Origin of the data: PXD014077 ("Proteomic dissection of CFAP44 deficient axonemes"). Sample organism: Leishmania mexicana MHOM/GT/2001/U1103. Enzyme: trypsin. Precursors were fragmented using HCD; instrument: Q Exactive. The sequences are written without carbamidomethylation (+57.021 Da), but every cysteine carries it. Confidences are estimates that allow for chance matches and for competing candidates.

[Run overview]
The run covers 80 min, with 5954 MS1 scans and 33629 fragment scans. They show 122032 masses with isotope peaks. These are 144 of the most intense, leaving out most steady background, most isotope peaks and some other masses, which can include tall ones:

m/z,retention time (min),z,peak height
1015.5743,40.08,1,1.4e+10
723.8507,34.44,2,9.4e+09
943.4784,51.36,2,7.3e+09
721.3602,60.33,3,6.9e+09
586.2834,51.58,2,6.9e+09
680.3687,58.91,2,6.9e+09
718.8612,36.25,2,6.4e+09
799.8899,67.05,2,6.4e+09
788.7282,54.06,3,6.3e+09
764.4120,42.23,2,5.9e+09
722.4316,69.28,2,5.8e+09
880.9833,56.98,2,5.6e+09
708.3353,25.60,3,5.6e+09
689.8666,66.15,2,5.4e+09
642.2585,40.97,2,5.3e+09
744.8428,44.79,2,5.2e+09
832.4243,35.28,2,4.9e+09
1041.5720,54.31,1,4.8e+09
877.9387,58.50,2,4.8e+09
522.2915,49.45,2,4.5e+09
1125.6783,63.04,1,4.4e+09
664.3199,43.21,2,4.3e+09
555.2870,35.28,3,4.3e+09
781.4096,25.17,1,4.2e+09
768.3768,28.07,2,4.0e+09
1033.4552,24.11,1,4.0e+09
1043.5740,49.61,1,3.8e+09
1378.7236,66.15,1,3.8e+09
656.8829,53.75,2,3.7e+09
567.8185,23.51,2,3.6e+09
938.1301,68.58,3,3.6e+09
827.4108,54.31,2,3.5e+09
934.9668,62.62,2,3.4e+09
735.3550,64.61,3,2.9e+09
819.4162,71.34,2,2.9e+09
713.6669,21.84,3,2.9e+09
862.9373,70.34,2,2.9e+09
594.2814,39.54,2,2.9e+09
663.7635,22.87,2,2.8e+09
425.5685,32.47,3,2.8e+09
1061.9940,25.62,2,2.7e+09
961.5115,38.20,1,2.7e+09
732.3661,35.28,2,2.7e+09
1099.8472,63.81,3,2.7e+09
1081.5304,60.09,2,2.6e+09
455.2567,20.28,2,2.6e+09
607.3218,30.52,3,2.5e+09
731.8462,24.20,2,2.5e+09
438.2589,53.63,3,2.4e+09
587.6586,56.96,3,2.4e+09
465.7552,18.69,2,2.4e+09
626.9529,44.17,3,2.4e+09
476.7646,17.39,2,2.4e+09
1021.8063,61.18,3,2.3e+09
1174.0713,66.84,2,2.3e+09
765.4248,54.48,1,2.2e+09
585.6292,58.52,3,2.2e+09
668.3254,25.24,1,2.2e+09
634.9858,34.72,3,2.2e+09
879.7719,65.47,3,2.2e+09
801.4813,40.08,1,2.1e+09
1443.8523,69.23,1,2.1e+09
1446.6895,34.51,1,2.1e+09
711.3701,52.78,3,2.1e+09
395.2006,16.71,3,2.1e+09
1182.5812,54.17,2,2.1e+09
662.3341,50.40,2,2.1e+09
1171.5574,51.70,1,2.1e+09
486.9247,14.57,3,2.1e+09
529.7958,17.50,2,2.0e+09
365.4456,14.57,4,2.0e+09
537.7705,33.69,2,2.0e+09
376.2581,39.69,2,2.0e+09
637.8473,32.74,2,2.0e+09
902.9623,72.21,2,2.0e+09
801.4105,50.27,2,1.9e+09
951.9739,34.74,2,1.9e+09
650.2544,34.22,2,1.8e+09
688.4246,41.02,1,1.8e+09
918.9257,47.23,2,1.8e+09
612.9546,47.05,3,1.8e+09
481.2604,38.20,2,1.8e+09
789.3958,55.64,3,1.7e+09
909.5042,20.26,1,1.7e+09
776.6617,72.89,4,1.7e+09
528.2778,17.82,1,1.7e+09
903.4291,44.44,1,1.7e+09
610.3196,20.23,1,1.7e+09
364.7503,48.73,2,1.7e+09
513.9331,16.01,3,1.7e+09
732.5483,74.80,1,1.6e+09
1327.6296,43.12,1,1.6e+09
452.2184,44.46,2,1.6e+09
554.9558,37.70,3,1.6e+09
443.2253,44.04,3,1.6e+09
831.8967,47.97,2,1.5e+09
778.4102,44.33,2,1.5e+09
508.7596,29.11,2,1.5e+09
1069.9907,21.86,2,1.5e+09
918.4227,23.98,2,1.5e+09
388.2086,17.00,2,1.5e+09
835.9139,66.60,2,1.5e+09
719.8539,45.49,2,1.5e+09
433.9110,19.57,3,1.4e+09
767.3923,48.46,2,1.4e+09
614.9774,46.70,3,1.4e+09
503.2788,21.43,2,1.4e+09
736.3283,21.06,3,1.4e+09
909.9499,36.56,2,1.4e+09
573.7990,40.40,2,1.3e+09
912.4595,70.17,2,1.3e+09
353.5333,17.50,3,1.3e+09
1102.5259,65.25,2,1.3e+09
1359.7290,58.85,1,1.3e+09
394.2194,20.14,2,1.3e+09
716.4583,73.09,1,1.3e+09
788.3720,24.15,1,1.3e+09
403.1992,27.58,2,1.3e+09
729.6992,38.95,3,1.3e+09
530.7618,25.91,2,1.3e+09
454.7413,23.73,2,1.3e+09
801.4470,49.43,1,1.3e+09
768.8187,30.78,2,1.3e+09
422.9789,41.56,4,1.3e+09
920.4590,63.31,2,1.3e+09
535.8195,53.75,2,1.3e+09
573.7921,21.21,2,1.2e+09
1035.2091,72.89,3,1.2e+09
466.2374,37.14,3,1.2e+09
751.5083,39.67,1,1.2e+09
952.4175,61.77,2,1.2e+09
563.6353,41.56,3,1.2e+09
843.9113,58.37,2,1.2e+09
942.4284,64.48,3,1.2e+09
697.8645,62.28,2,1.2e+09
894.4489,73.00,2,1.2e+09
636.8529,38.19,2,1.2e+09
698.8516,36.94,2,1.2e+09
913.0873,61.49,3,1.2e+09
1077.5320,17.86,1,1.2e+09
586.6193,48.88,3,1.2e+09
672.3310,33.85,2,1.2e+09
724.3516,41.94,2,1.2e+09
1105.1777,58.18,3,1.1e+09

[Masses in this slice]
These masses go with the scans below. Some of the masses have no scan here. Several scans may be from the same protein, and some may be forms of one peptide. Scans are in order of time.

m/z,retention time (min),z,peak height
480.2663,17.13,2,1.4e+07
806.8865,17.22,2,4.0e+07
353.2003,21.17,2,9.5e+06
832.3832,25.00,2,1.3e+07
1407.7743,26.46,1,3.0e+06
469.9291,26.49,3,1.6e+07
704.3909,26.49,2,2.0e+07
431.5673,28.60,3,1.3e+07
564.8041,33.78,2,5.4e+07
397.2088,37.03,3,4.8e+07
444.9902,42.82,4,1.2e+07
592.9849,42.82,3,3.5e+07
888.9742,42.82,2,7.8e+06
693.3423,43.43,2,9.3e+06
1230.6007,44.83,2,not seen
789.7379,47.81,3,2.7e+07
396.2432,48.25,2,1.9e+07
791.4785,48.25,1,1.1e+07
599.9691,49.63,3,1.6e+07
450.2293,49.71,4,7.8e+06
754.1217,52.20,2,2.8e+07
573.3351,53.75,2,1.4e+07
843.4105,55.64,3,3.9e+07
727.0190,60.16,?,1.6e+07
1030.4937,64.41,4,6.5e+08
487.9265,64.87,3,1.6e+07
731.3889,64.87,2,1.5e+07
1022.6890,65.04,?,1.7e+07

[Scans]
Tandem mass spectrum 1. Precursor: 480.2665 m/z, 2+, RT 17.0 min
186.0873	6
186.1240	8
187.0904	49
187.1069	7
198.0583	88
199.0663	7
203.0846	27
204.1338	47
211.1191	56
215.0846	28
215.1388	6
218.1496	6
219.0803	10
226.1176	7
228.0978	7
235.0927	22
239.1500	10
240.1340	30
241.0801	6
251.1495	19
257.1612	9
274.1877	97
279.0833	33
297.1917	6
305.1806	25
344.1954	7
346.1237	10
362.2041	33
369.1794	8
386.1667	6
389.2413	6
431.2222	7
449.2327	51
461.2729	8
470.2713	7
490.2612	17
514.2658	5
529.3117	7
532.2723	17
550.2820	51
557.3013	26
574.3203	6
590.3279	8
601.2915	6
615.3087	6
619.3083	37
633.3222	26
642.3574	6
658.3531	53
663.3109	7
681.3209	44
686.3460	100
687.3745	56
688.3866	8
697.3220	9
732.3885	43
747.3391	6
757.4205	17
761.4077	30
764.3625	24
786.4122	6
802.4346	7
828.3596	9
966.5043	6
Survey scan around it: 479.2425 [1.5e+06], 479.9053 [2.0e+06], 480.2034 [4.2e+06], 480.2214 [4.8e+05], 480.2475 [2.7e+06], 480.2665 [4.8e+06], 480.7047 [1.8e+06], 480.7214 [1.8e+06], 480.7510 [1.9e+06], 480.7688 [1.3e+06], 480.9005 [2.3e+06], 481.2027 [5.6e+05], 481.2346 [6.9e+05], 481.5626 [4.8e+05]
Possible sequences:
1) ARLESEVR: 99%
Protein: Actin-like protein (LMXM_13_0950, E9APB9)
What each peak is: 211.12 -> b(2)-NH3, 257.16 -> y(2)-NH3, 274.19 -> y(2), 346.12 -> internal ESE, 470.27 -> b(4), 490.26 -> y(4), 529.31 -> a(5), 557.30 -> b(5), 601.29 -> y(5)-H2O, 619.31 -> y(5), 658.35 -> a(6), 686.35 -> b(6), 732.39 -> y(6)
Further peaks fit a co-eluting peptide: MM[+15.9949]MTSGTGK, charge 2, m/z 480.20; its peaks: 204.13 -> y(2), 279.08 -> b(2), 305.18 -> y(3), 362.20 -> y(4), 449.23 -> y(5), 550.28 -> y(6), 681.32 -> y(7), 828.36 -> y(8)

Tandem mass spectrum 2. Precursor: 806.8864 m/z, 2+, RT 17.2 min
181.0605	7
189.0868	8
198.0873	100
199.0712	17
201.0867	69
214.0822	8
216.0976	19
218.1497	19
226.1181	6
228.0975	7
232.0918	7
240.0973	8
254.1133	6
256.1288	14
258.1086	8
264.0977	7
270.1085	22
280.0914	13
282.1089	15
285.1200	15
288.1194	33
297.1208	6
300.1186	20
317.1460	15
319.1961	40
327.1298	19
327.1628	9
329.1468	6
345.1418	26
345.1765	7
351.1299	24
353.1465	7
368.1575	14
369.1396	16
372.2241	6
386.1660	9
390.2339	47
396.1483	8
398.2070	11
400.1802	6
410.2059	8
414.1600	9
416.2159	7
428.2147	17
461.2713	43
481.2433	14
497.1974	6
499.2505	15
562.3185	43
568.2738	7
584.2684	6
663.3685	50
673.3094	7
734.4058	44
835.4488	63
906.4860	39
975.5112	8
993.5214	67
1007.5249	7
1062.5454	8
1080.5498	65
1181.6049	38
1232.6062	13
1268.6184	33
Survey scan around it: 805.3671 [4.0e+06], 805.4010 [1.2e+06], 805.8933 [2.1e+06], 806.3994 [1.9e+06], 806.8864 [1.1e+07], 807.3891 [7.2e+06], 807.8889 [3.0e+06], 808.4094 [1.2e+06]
Possible sequences:
1) GSAESTSSATATTAATAK: 99%
Protein: Actin-like protein (LMXM_13_0950, E9APB9)
What each peak is: 189.09 -> internal ST, 198.09 -> b(3)-H2O, 201.09 -> internal AE, 216.10 -> b(3), 218.15 -> y(2), 270.11 -> internal SAE-H2O, 288.12 -> internal SAE, 317.15 -> a(4), 319.20 -> y(3), 327.13 -> b(4)-H2O, 345.14 -> b(4), 345.18 -> internal ATAT, 372.22 -> y(4)-H2O, 390.23 -> y(4), 414.16 -> b(5)-H2O, 461.27 -> y(5), 562.32 -> y(6), 663.37 -> y(7), 734.41 -> y(8), 835.45 -> y(9), 906.49 -> y(10), 975.51 -> y(11)-H2O, 993.52 -> y(11), 1062.55 -> y(12)-H2O, 1080.55 -> y(12), 1181.60 -> y(13), 1268.62 -> y(14)

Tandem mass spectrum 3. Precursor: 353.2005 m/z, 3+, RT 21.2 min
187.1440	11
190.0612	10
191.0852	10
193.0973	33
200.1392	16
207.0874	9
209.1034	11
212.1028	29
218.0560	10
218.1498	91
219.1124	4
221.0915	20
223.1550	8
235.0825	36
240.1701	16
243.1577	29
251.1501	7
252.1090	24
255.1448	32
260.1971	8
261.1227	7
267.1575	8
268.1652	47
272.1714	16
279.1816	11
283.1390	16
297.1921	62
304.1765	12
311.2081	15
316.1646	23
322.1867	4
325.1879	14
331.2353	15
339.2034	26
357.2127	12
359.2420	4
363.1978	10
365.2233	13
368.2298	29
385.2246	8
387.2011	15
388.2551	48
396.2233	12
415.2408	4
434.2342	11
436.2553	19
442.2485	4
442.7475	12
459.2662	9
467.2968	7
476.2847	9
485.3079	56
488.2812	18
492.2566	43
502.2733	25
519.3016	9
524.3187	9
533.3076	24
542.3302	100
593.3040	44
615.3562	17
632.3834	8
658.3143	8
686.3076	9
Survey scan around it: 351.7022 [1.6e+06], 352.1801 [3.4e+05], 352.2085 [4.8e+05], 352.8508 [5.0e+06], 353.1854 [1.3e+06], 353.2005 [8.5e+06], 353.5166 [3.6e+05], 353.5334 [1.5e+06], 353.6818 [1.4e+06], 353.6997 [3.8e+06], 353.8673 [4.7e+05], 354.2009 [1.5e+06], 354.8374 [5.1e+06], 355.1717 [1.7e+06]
Possible sequences:
1) GRDIRGLDR: 25%
Protein: Uncharacterized protein (LMXM_13_0890, E9APB3), if the peptide is right
What each peak is: 365.22 -> y(6)++, 385.22 -> y(3)-H2O, 442.25 -> b(4)

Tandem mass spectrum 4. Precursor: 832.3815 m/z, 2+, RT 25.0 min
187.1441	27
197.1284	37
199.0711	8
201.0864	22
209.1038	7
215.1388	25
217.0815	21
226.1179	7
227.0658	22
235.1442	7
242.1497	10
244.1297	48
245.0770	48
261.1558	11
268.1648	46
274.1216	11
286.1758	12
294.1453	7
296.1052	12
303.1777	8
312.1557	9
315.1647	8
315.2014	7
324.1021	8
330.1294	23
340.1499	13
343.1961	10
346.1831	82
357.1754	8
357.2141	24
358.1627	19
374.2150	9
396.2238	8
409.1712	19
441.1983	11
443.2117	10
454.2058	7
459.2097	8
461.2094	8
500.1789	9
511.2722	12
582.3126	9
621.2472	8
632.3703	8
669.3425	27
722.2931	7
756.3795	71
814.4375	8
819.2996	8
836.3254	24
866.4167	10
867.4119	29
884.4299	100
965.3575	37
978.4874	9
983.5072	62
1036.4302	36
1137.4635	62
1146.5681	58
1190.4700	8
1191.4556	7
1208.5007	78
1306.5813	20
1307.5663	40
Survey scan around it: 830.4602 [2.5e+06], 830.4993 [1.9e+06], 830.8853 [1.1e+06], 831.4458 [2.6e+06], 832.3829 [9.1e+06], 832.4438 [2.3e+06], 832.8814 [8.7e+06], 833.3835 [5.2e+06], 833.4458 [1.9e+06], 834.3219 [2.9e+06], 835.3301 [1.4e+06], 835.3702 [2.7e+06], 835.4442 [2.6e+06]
Possible sequences:
1) EDLCYVQSSAHAQR: 99%
Protein: Actin-like protein (LMXM_13_0950, E9APB9)
What each peak is: 217.08 -> a(2), 227.07 -> b(2)-H2O, 245.08 -> b(2), 303.18 -> y(2), 315.16 -> internal VQS, 340.15 -> b(3)-H2O, 358.16 -> b(3), 374.22 -> y(3), 500.18 -> b(4)-H2O, 511.27 -> y(4), 582.31 -> y(5), 669.34 -> y(6), 756.38 -> y(7), 866.42 -> y(8)-H2O, 867.41 -> y(8)-NH3, 884.43 -> y(8), 983.51 -> y(9), 1146.57 -> y(10), 1306.58 -> y(11)

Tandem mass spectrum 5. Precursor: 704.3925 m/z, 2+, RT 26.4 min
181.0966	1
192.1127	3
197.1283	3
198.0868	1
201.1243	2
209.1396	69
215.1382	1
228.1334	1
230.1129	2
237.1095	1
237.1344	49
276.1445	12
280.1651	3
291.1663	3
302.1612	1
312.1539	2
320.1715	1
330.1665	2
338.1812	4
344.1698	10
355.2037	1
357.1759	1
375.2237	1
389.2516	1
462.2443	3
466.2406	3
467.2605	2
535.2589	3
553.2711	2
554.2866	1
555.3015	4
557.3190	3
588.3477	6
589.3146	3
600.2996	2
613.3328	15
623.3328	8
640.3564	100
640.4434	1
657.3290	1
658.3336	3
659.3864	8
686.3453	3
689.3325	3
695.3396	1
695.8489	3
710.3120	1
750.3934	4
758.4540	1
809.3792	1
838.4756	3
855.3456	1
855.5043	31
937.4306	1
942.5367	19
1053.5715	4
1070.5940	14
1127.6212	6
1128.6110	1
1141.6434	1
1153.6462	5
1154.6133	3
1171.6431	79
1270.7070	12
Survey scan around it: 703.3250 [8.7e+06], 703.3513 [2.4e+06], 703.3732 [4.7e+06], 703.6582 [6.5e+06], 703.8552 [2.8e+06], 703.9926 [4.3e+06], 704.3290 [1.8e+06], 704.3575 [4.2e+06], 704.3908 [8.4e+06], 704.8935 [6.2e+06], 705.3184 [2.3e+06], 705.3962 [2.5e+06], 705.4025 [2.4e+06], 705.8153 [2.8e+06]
Possible sequences:
1) HVTQSPVAGAALTR: 99%
Protein: Actin-like protein (LMXM_13_0950, E9APB9)
What each peak is: 197.13 -> internal PV, 201.12 -> internal VT, 209.14 -> a(2), 215.14 -> internal LT, 228.13 -> internal VAG, 230.11 -> internal TQ, 237.13 -> b(2), 320.17 -> b(3)-H2O, 338.18 -> b(3), 389.25 -> y(3), 466.24 -> b(4), 467.26 -> internal PVAGAA, 535.26 -> b(5)-H2O, 553.27 -> b(5), 588.35 -> y(6), 659.39 -> y(7), 758.45 -> y(8), 838.48 -> y(9)-NH3, 855.50 -> y(9), 942.54 -> y(10), 1053.57 -> y(11)-NH3, 1070.59 -> y(11), 1153.65 -> y(12)-H2O, 1154.61 -> y(12)-NH3, 1171.64 -> y(12), 1270.71 -> y(13)

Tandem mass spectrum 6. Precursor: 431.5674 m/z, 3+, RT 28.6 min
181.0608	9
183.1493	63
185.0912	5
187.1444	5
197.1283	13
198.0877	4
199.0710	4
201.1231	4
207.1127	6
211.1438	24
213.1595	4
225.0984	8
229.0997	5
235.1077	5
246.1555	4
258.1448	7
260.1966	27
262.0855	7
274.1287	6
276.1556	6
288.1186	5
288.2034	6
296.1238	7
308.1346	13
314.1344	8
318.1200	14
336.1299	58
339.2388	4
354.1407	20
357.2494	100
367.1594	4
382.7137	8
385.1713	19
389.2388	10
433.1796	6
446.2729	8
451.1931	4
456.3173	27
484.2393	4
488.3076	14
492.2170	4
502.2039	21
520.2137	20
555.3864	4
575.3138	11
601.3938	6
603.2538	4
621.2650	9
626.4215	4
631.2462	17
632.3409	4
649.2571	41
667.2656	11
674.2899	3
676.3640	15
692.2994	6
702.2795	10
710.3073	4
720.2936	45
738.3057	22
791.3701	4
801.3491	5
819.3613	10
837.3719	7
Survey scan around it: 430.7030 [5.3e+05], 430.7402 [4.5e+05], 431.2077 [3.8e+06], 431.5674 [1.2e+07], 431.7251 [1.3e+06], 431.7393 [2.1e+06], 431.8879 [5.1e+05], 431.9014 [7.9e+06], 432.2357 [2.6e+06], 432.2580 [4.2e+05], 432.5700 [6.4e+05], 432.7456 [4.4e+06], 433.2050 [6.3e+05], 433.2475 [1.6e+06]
Possible sequences:
1) ESHPSEAVVPIK: 99%
Protein: Actin-like protein (LMXM_13_0950, E9APB9)
What each peak is: 183.15 -> internal PI-CO, 185.09 -> internal PS, 197.13 -> internal VP, 199.07 -> b(2)-H2O, 211.14 -> internal PI, 225.10 -> internal SH, 260.20 -> y(2), 288.12 -> internal SEA, 296.12 -> internal PSE-H2O, 314.13 -> internal PSE, 336.13 -> b(3)-H2O, 339.24 -> y(3)-H2O, 354.14 -> b(3), 357.25 -> y(3), 385.17 -> internal PSEA, 433.18 -> b(4)-H2O, 451.19 -> b(4), 456.32 -> y(4), 484.24 -> internal PSEAV, 520.21 -> b(5)-H2O, 555.39 -> y(5), 626.42 -> y(6), 649.26 -> b(6)-H2O, 667.27 -> b(6), 710.31 -> a(7), 720.29 -> b(7)-H2O, 738.31 -> b(7), 819.36 -> b(8)-H2O, 837.37 -> b(8)

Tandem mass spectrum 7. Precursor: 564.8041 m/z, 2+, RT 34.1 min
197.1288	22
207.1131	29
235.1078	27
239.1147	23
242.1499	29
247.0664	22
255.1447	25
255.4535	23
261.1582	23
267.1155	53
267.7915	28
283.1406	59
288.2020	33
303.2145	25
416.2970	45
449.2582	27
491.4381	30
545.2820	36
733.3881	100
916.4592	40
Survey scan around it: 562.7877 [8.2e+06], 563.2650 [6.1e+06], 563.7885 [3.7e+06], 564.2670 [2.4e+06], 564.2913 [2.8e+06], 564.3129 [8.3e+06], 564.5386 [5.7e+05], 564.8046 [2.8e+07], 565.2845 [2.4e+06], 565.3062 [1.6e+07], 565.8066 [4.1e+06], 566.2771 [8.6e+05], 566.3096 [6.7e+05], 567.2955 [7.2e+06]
Possible sequences: unknown

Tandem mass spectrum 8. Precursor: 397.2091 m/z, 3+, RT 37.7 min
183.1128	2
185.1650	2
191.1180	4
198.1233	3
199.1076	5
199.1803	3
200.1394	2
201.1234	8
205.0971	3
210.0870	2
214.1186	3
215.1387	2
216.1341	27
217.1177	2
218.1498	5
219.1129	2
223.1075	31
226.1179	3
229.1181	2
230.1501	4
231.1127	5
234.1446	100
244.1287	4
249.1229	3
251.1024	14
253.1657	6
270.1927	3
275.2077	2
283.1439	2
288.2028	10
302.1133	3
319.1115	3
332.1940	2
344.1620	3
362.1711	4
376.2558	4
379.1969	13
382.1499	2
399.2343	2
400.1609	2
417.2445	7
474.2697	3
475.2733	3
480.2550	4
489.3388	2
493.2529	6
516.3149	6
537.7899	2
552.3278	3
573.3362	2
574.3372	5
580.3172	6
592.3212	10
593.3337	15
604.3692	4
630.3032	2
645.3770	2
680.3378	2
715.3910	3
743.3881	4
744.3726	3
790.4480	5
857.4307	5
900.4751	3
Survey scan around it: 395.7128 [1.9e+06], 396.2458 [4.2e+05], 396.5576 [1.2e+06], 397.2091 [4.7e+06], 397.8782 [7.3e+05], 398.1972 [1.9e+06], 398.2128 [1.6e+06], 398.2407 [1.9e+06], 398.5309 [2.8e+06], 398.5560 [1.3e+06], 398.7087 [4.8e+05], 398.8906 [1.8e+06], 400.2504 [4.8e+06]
Possible sequences: no confident match

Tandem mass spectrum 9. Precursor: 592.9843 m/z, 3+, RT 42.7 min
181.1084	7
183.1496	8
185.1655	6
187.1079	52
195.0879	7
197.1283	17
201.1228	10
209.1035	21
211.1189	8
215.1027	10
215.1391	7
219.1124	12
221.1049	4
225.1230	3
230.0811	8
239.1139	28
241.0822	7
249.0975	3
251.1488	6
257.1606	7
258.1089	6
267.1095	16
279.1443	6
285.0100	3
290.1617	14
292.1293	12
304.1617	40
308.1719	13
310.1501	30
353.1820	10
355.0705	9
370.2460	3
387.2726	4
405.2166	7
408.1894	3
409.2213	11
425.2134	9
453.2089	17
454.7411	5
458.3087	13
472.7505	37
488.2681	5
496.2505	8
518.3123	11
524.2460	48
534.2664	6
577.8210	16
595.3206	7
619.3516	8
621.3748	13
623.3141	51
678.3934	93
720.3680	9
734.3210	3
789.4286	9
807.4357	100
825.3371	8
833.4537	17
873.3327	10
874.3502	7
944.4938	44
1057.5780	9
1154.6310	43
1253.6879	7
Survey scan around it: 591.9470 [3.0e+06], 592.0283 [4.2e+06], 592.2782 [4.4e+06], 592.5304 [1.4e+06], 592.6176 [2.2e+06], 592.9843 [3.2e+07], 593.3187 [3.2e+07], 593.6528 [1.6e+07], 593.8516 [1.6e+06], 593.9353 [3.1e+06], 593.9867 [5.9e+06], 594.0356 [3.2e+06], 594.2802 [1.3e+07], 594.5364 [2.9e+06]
Possible sequences:
1) DVTHAVPIHEGYALVR: 99%
Protein: Actin-like protein (LMXM_13_0950, E9APB9)
What each peak is: 181.11 -> internal HA-CO, 187.11 -> a(2), 197.13 -> internal VP, 201.12 -> internal VT, 209.10 -> internal HA, 211.12 -> internal TH-CO, 215.10 -> b(2), 221.10 -> internal TH-H2O, 239.11 -> internal TH, 249.10 -> internal HE-H2O, 251.15 -> internal IH, 257.16 -> y(2)-NH3, 267.11 -> internal HE, 292.13 -> internal GYA, 308.17 -> internal HAV, 310.15 -> internal THA, 370.25 -> y(3)-NH3, 387.27 -> y(3), 409.22 -> internal VTHA, 425.21 -> a(4), 453.21 -> b(4), 458.31 -> y(4), 472.75 -> y(8)++, 496.25 -> a(5), 524.25 -> b(5), 534.27 -> internal PIHEG, 577.82 -> y(10)++, 595.32 -> a(6), 621.37 -> y(5), 623.31 -> b(6), 678.39 -> y(6), 720.37 -> b(7), 789.43 -> y(7)-H2O, 807.44 -> y(7), 833.45 -> b(8), 944.49 -> y(8), 1057.58 -> y(9), 1154.63 -> y(10)

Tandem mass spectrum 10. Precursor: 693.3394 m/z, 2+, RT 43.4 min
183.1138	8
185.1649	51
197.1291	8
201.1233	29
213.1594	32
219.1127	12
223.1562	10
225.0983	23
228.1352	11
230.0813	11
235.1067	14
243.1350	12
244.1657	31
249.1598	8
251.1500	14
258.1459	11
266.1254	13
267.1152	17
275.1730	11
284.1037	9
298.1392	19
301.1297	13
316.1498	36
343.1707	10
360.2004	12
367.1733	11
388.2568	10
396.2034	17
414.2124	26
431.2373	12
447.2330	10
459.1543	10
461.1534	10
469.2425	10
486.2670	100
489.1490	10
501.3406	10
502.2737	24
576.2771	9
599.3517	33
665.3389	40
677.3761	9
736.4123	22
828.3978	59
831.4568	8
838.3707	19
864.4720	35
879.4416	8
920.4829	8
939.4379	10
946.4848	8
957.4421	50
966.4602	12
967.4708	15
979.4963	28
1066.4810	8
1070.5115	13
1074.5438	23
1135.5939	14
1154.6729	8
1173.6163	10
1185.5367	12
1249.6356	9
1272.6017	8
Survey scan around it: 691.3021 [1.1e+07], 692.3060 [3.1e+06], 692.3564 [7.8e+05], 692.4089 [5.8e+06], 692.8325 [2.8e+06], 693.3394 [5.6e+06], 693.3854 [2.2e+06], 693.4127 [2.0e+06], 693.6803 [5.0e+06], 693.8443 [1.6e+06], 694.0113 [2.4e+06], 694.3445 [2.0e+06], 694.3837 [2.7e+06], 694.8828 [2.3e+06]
Possible sequences:
1) LSDLEYYAAGGAR: 99%
Protein: Replication factor C, subunit 3 (LMXM_34_3250, E9B6K4)
What each peak is: 183.11 -> b(2)-H2O, 201.12 -> b(2), 298.14 -> b(3)-H2O, 316.15 -> b(3), 343.17 -> y(4)-NH3, 360.20 -> y(4), 414.21 -> y(5)-NH3, 431.24 -> y(5), 502.27 -> y(6), 665.34 -> y(7), 828.40 -> y(8), 939.44 -> y(9)-H2O, 957.44 -> y(9), 1070.51 -> y(10), 1185.54 -> y(11), 1272.60 -> y(12)

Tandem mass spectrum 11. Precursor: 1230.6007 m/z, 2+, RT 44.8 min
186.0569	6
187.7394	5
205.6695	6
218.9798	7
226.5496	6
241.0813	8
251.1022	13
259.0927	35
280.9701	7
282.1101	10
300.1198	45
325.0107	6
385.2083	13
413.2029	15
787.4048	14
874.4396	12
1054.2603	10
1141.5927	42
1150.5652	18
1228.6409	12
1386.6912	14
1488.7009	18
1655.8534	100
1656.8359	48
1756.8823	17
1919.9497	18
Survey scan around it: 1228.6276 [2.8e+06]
Possible sequences:
1) GAPSDIYTPATGTSPGLSPAAGSAASR: 90%
Protein: Actin-like protein (LMXM_13_0950, E9APB9)
What each peak is: 282.11 -> internal PSD-H2O, 300.12 -> internal PSD, 413.20 -> internal PSDI, 787.40 -> y(9), 874.44 -> y(10), 1141.59 -> y(13), 1228.64 -> y(14), 1386.69 -> y(16), 1655.85 -> y(19), 1756.88 -> y(20), 1919.95 -> y(21)

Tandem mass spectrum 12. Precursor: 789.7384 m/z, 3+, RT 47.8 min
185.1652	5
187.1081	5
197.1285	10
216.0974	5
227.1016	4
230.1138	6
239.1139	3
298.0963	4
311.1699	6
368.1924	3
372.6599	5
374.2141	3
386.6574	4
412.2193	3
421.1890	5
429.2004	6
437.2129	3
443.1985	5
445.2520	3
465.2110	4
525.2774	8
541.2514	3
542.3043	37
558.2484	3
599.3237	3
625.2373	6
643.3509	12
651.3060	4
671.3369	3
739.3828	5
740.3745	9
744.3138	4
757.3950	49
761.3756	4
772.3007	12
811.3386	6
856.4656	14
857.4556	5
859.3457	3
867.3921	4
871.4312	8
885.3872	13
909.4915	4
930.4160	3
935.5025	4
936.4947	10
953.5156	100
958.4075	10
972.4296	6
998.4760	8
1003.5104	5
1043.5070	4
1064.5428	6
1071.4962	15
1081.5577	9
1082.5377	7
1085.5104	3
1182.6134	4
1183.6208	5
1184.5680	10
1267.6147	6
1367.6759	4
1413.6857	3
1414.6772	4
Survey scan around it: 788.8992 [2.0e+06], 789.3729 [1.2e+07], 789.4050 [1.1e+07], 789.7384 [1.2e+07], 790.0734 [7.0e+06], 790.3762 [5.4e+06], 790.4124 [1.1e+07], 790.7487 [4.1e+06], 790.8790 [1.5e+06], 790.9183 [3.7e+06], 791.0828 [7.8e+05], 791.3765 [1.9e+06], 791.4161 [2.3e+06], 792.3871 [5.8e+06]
Possible sequences:
1) VSPETHCFLLTQPVNTPAAQR picked at isotope +1: 99%
Protein: Actin-like protein (LMXM_13_0950, E9APB9)
What each peak is: 187.11 -> b(2), 197.13 -> internal PV, 216.10 -> internal NT, 227.10 -> internal PE, 230.11 -> internal TQ, 239.11 -> internal TH, 298.10 -> internal HC, 311.17 -> internal PVN, 368.19 -> internal PAAQ, 374.21 -> y(3), 412.22 -> internal PVNT, 421.19 -> internal CFL, 445.25 -> y(4), 465.21 -> internal PETH, 525.28 -> y(5)-NH3, 542.30 -> y(5), 558.25 -> internal HCFL, 625.24 -> internal PETHC, 643.35 -> y(6), 651.31 -> b(6), 739.38 -> y(7)-H2O, 740.37 -> y(7)-NH3, 757.40 -> y(7), 811.34 -> b(7), 856.47 -> y(8), 930.42 -> a(8), 935.50 -> y(9)-H2O, 936.49 -> y(9)-NH3, 953.52 -> y(9), 958.41 -> b(8), 1064.54 -> y(10)-NH3, 1071.50 -> b(9), 1182.61 -> y(11), 1183.62 -> y(11) 13C, 1184.57 -> b(10), 1267.61 -> b(11)-H2O, 1413.69 -> b(12), 1414.68 -> b(12) 13C

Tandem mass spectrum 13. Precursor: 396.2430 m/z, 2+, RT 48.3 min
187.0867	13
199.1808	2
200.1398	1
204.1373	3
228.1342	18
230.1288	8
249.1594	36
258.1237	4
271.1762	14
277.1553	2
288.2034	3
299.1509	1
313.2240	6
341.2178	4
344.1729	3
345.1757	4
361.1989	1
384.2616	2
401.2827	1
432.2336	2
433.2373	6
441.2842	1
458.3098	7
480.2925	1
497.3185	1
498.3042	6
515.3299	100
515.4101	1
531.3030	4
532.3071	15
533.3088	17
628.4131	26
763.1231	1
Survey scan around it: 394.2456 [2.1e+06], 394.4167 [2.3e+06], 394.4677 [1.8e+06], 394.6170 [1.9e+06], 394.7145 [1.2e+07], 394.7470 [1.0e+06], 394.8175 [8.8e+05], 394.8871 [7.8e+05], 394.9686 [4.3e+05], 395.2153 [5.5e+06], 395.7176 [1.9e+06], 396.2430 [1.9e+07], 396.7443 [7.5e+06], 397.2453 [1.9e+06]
Possible sequences:
1) YLGGLLR: 99%
Protein: Actin-like protein (LMXM_13_0950, E9APB9)
What each peak is: 228.13 -> internal LGG, 249.16 -> a(2), 271.18 -> y(2)-NH3, 277.16 -> b(2), 288.20 -> y(2), 341.22 -> internal LGGL, 384.26 -> y(3)-NH3, 401.28 -> y(3), 441.28 -> y(4)-NH3, 458.31 -> y(4), 498.30 -> y(5)-NH3, 515.33 -> y(5), 628.41 -> y(6)

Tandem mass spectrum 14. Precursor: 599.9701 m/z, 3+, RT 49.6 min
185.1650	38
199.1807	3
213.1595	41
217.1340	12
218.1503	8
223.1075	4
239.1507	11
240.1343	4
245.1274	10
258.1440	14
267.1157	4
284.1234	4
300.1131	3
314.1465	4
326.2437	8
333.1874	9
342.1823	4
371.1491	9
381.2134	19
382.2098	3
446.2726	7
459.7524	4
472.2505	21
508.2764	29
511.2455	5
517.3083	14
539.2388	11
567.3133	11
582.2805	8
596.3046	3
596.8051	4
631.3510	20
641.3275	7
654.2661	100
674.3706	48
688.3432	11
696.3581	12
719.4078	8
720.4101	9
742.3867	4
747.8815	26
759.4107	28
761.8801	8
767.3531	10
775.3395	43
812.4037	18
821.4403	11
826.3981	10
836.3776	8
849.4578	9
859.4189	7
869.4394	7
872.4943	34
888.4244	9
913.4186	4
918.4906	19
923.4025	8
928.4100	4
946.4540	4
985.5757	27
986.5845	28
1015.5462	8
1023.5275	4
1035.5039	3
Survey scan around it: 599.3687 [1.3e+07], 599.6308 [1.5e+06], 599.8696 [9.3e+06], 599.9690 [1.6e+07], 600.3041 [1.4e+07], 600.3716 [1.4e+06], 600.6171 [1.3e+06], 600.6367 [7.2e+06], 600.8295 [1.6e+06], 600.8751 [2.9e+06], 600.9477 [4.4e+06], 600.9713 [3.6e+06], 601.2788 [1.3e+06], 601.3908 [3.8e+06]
Possible sequences:
1) VRTDMGDLFRPSFEK: 99%
Protein: Actin-like protein (LMXM_13_0950, E9APB9)
What each peak is: 239.15 -> b(2)-NH3, 258.14 -> y(2)-H2O, 382.21 -> y(6)++, 472.25 -> b(4), 596.30 -> b(10)++, 596.81 -> b(10)++ 13C, 688.34 -> b(12)++, 761.88 -> b(13)++, 775.34 -> b(7), 826.40 -> b(14)++, 888.42 -> b(8), 1035.50 -> b(9)
Further peaks fit a co-eluting peptide: IVILQNAIASR, charge 2, m/z 599.37; its peaks: 213.16 -> b(2), 326.24 -> b(3), 333.19 -> y(3), 446.27 -> y(4), 517.31 -> y(5), 631.35 -> y(6), 759.41 -> y(7), 872.49 -> y(8), 985.58 -> y(9)

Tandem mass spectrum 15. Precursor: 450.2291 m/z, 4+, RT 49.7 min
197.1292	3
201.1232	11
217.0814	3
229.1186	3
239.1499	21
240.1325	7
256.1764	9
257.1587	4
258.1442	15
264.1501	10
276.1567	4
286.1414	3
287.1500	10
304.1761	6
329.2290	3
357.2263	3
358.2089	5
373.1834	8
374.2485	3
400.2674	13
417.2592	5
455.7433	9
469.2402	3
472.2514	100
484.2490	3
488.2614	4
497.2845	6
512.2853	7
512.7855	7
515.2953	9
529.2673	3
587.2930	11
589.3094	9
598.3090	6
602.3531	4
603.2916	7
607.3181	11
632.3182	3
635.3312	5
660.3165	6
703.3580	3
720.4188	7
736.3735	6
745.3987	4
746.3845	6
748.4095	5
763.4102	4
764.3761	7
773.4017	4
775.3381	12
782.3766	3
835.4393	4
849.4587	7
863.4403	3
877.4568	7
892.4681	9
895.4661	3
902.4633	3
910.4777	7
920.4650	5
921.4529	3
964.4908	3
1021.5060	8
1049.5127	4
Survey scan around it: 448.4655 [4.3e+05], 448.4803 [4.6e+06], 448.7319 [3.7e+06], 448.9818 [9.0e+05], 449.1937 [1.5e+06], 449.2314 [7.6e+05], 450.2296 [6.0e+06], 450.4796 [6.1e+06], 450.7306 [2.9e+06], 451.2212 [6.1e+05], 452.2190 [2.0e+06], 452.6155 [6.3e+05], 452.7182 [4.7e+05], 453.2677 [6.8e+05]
Possible sequences:
1) VRTDMGDLFRPSFEK: 99%
Protein: Actin-like protein (LMXM_13_0950, E9APB9)
What each peak is: 201.12 -> internal DL-CO, 217.08 -> internal TD, 229.12 -> internal DL, 239.15 -> b(2)-NH3, 256.18 -> b(2), 258.14 -> y(2)-H2O, 276.16 -> y(2), 286.14 -> internal GDL, 304.18 -> internal FR, 329.23 -> a(3), 357.23 -> b(3), 373.18 -> internal RTD, 417.26 -> internal LFR, 455.74 -> y(7)++, 472.25 -> b(4), 488.26 -> internal FRPS, 512.29 -> y(8)++, 512.79 -> y(8)++ 13C, 587.29 -> b(10)-H2O++, 598.31 -> y(10)++, 603.29 -> b(5), 632.32 -> a(6), 660.32 -> b(6), 745.40 -> y(6)-H2O, 746.38 -> y(6)-NH3, 763.41 -> y(6), 775.34 -> b(7), 892.47 -> y(7)-H2O, 910.48 -> y(7)

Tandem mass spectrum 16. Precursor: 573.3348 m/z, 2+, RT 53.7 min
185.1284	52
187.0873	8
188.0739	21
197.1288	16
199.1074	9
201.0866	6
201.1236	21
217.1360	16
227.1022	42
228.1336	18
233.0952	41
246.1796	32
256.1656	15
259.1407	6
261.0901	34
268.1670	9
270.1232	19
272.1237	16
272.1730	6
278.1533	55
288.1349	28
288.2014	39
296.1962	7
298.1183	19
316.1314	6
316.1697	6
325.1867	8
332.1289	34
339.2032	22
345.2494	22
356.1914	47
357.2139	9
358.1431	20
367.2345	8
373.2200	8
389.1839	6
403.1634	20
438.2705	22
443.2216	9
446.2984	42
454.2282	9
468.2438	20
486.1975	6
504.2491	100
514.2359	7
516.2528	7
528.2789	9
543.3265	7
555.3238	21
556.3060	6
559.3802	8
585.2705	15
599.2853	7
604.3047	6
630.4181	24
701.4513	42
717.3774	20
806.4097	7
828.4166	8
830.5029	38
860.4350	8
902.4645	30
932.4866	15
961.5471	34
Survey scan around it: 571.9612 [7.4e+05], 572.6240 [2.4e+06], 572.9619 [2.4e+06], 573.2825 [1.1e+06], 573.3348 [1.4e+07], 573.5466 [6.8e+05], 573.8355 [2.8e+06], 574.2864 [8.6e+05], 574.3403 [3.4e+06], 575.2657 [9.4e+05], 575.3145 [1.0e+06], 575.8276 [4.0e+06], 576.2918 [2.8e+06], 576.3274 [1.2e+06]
Possible sequences:
1) AIMEAALTVVK: 99%
Protein: Pyruvate, phosphate dikinase (LMXM_11_1000, E9ANP4)
What each peak is: 185.13 -> b(2), 246.18 -> y(2), 256.17 -> internal AAL, 272.12 -> internal EAA, 316.17 -> b(3), 332.13 -> internal MEA, 345.25 -> y(3), 357.21 -> internal AALT, 403.16 -> internal MEAA, 446.30 -> y(4), 516.25 -> b(5), 559.38 -> y(5), 630.42 -> y(6), 701.45 -> y(7), 830.50 -> y(8), 961.55 -> y(9)

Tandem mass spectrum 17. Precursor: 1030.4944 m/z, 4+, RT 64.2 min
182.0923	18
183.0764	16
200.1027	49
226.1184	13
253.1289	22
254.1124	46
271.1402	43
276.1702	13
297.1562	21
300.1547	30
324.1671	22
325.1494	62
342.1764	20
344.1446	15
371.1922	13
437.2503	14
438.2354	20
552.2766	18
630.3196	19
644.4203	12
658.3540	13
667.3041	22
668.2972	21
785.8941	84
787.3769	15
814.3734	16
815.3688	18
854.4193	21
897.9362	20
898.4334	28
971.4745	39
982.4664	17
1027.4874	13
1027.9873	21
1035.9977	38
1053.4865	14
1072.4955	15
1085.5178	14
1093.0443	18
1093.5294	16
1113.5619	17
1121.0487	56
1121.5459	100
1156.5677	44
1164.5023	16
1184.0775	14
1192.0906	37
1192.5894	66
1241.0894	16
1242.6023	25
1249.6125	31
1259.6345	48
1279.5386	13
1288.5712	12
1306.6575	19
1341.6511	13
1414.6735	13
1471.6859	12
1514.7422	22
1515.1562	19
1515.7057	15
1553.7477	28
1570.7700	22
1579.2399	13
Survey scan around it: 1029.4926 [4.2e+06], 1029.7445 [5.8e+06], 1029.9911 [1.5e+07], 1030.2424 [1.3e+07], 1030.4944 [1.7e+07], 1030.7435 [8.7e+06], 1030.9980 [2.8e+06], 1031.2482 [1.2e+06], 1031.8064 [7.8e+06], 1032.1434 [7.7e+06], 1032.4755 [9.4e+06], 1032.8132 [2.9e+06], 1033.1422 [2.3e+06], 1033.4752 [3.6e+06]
Possible sequences: no reliable match

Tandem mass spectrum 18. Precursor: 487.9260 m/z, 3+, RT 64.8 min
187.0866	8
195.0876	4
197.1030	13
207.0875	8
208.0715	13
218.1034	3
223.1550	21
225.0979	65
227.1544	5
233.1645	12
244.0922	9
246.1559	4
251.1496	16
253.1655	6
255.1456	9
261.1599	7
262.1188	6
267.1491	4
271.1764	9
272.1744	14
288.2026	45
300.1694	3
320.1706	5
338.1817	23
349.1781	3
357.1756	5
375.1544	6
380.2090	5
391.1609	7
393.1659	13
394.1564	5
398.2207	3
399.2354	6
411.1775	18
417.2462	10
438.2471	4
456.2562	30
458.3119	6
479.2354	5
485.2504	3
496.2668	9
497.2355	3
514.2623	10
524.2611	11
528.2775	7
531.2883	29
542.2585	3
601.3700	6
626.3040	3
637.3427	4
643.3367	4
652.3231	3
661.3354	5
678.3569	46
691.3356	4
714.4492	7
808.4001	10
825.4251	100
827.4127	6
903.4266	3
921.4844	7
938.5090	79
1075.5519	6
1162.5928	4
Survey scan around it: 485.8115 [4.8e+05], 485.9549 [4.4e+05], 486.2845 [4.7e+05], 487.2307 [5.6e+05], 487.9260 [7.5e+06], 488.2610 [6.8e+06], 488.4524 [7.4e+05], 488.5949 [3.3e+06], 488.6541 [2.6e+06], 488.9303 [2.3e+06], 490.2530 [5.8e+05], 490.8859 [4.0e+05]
Possible sequences:
1) LWSHLFFNELR: 99%
Protein: Actin-like protein (LMXM_13_0950, E9APB9)
What each peak is: 197.10 -> internal SH-CO, 207.09 -> internal SH-H2O, 223.16 -> internal HL-CO, 225.10 -> internal SH, 233.16 -> internal LF-CO, 244.09 -> internal NE, 251.15 -> internal HL, 261.16 -> internal LF, 262.12 -> internal FN, 271.18 -> y(2)-NH3, 272.17 -> a(2), 288.20 -> y(2), 300.17 -> b(2), 320.17 -> internal SHL-H2O, 338.18 -> internal SHL, 357.18 -> internal NEL, 391.16 -> internal FNE, 393.17 -> internal WSH-H2O, 398.22 -> internal HLF, 399.24 -> y(3)-H2O, 411.18 -> internal WSH, 417.25 -> y(3), 485.25 -> internal SHLF, 496.27 -> a(4), 514.26 -> y(4)-NH3, 524.26 -> b(4), 531.29 -> y(4), 637.34 -> b(5), 661.34 -> y(5)-NH3, 678.36 -> y(5), 808.40 -> y(6)-NH3, 825.43 -> y(6), 921.48 -> y(7)-NH3, 938.51 -> y(7), 1162.59 -> y(9)

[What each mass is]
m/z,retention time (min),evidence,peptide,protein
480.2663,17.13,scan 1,ARLESEVR,Actin-like protein (E9APB9)
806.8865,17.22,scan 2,GSAESTSSATATTAATAK,Actin-like protein (E9APB9)
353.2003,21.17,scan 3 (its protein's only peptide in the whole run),GRDIRGLDR (only a guess),"Uncharacterized protein (E9APB3), if the peptide is right (rests on one peptide)"
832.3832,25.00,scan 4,EDLCYVQSSAHAQR,Actin-like protein (E9APB9)
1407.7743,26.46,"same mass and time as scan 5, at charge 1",HVTQSPVAGAALTR,Actin-like protein (E9APB9)
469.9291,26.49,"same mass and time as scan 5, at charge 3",HVTQSPVAGAALTR,Actin-like protein (E9APB9)
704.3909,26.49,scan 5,HVTQSPVAGAALTR,Actin-like protein (E9APB9)
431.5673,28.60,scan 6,ESHPSEAVVPIK,Actin-like protein (E9APB9)
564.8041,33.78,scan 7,unassigned,-
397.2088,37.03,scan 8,unassigned,-
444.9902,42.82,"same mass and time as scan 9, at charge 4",DVTHAVPIHEGYALVR,Actin-like protein (E9APB9)
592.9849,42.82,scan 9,DVTHAVPIHEGYALVR,Actin-like protein (E9APB9)
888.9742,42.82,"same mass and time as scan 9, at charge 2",DVTHAVPIHEGYALVR,Actin-like protein (E9APB9)
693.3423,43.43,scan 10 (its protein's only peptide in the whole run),LSDLEYYAAGGAR,"Replication factor C, subunit 3 (E9B6K4) (rests on one peptide)"
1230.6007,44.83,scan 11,GAPSDIYTPATGTSPGLSPAAGSAASR,Actin-like protein (E9APB9)
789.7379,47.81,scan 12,VSPETHCFLLTQPVNTPAAQR picked at isotope +1,Actin-like protein (E9APB9)
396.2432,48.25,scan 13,YLGGLLR,Actin-like protein (E9APB9)
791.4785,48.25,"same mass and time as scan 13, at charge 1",YLGGLLR,Actin-like protein (E9APB9)
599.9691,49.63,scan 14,VRTDMGDLFRPSFEK,Actin-like protein (E9APB9)
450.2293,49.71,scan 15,VRTDMGDLFRPSFEK,Actin-like protein (E9APB9)
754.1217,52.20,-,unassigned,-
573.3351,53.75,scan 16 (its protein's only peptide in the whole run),AIMEAALTVVK,"Pyruvate, phosphate dikinase (E9ANP4) (rests on one peptide)"
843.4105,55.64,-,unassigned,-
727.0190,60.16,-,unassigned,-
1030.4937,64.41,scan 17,unassigned,-
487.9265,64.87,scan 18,LWSHLFFNELR,Actin-like protein (E9APB9)
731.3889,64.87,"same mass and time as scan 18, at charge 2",LWSHLFFNELR,Actin-like protein (E9APB9)
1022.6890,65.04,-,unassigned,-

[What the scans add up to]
- Scans 1, 2, 4, 5, 6, 9, 11, 12, 13, 14, 15 and 18: 11 peptides of Actin-like protein (LMXM_13_0950, E9APB9). These scans cover residues 87-118, 160-196, 216-256, 267-284, 360-374, 413-420 and 425-436 of its 483 residues.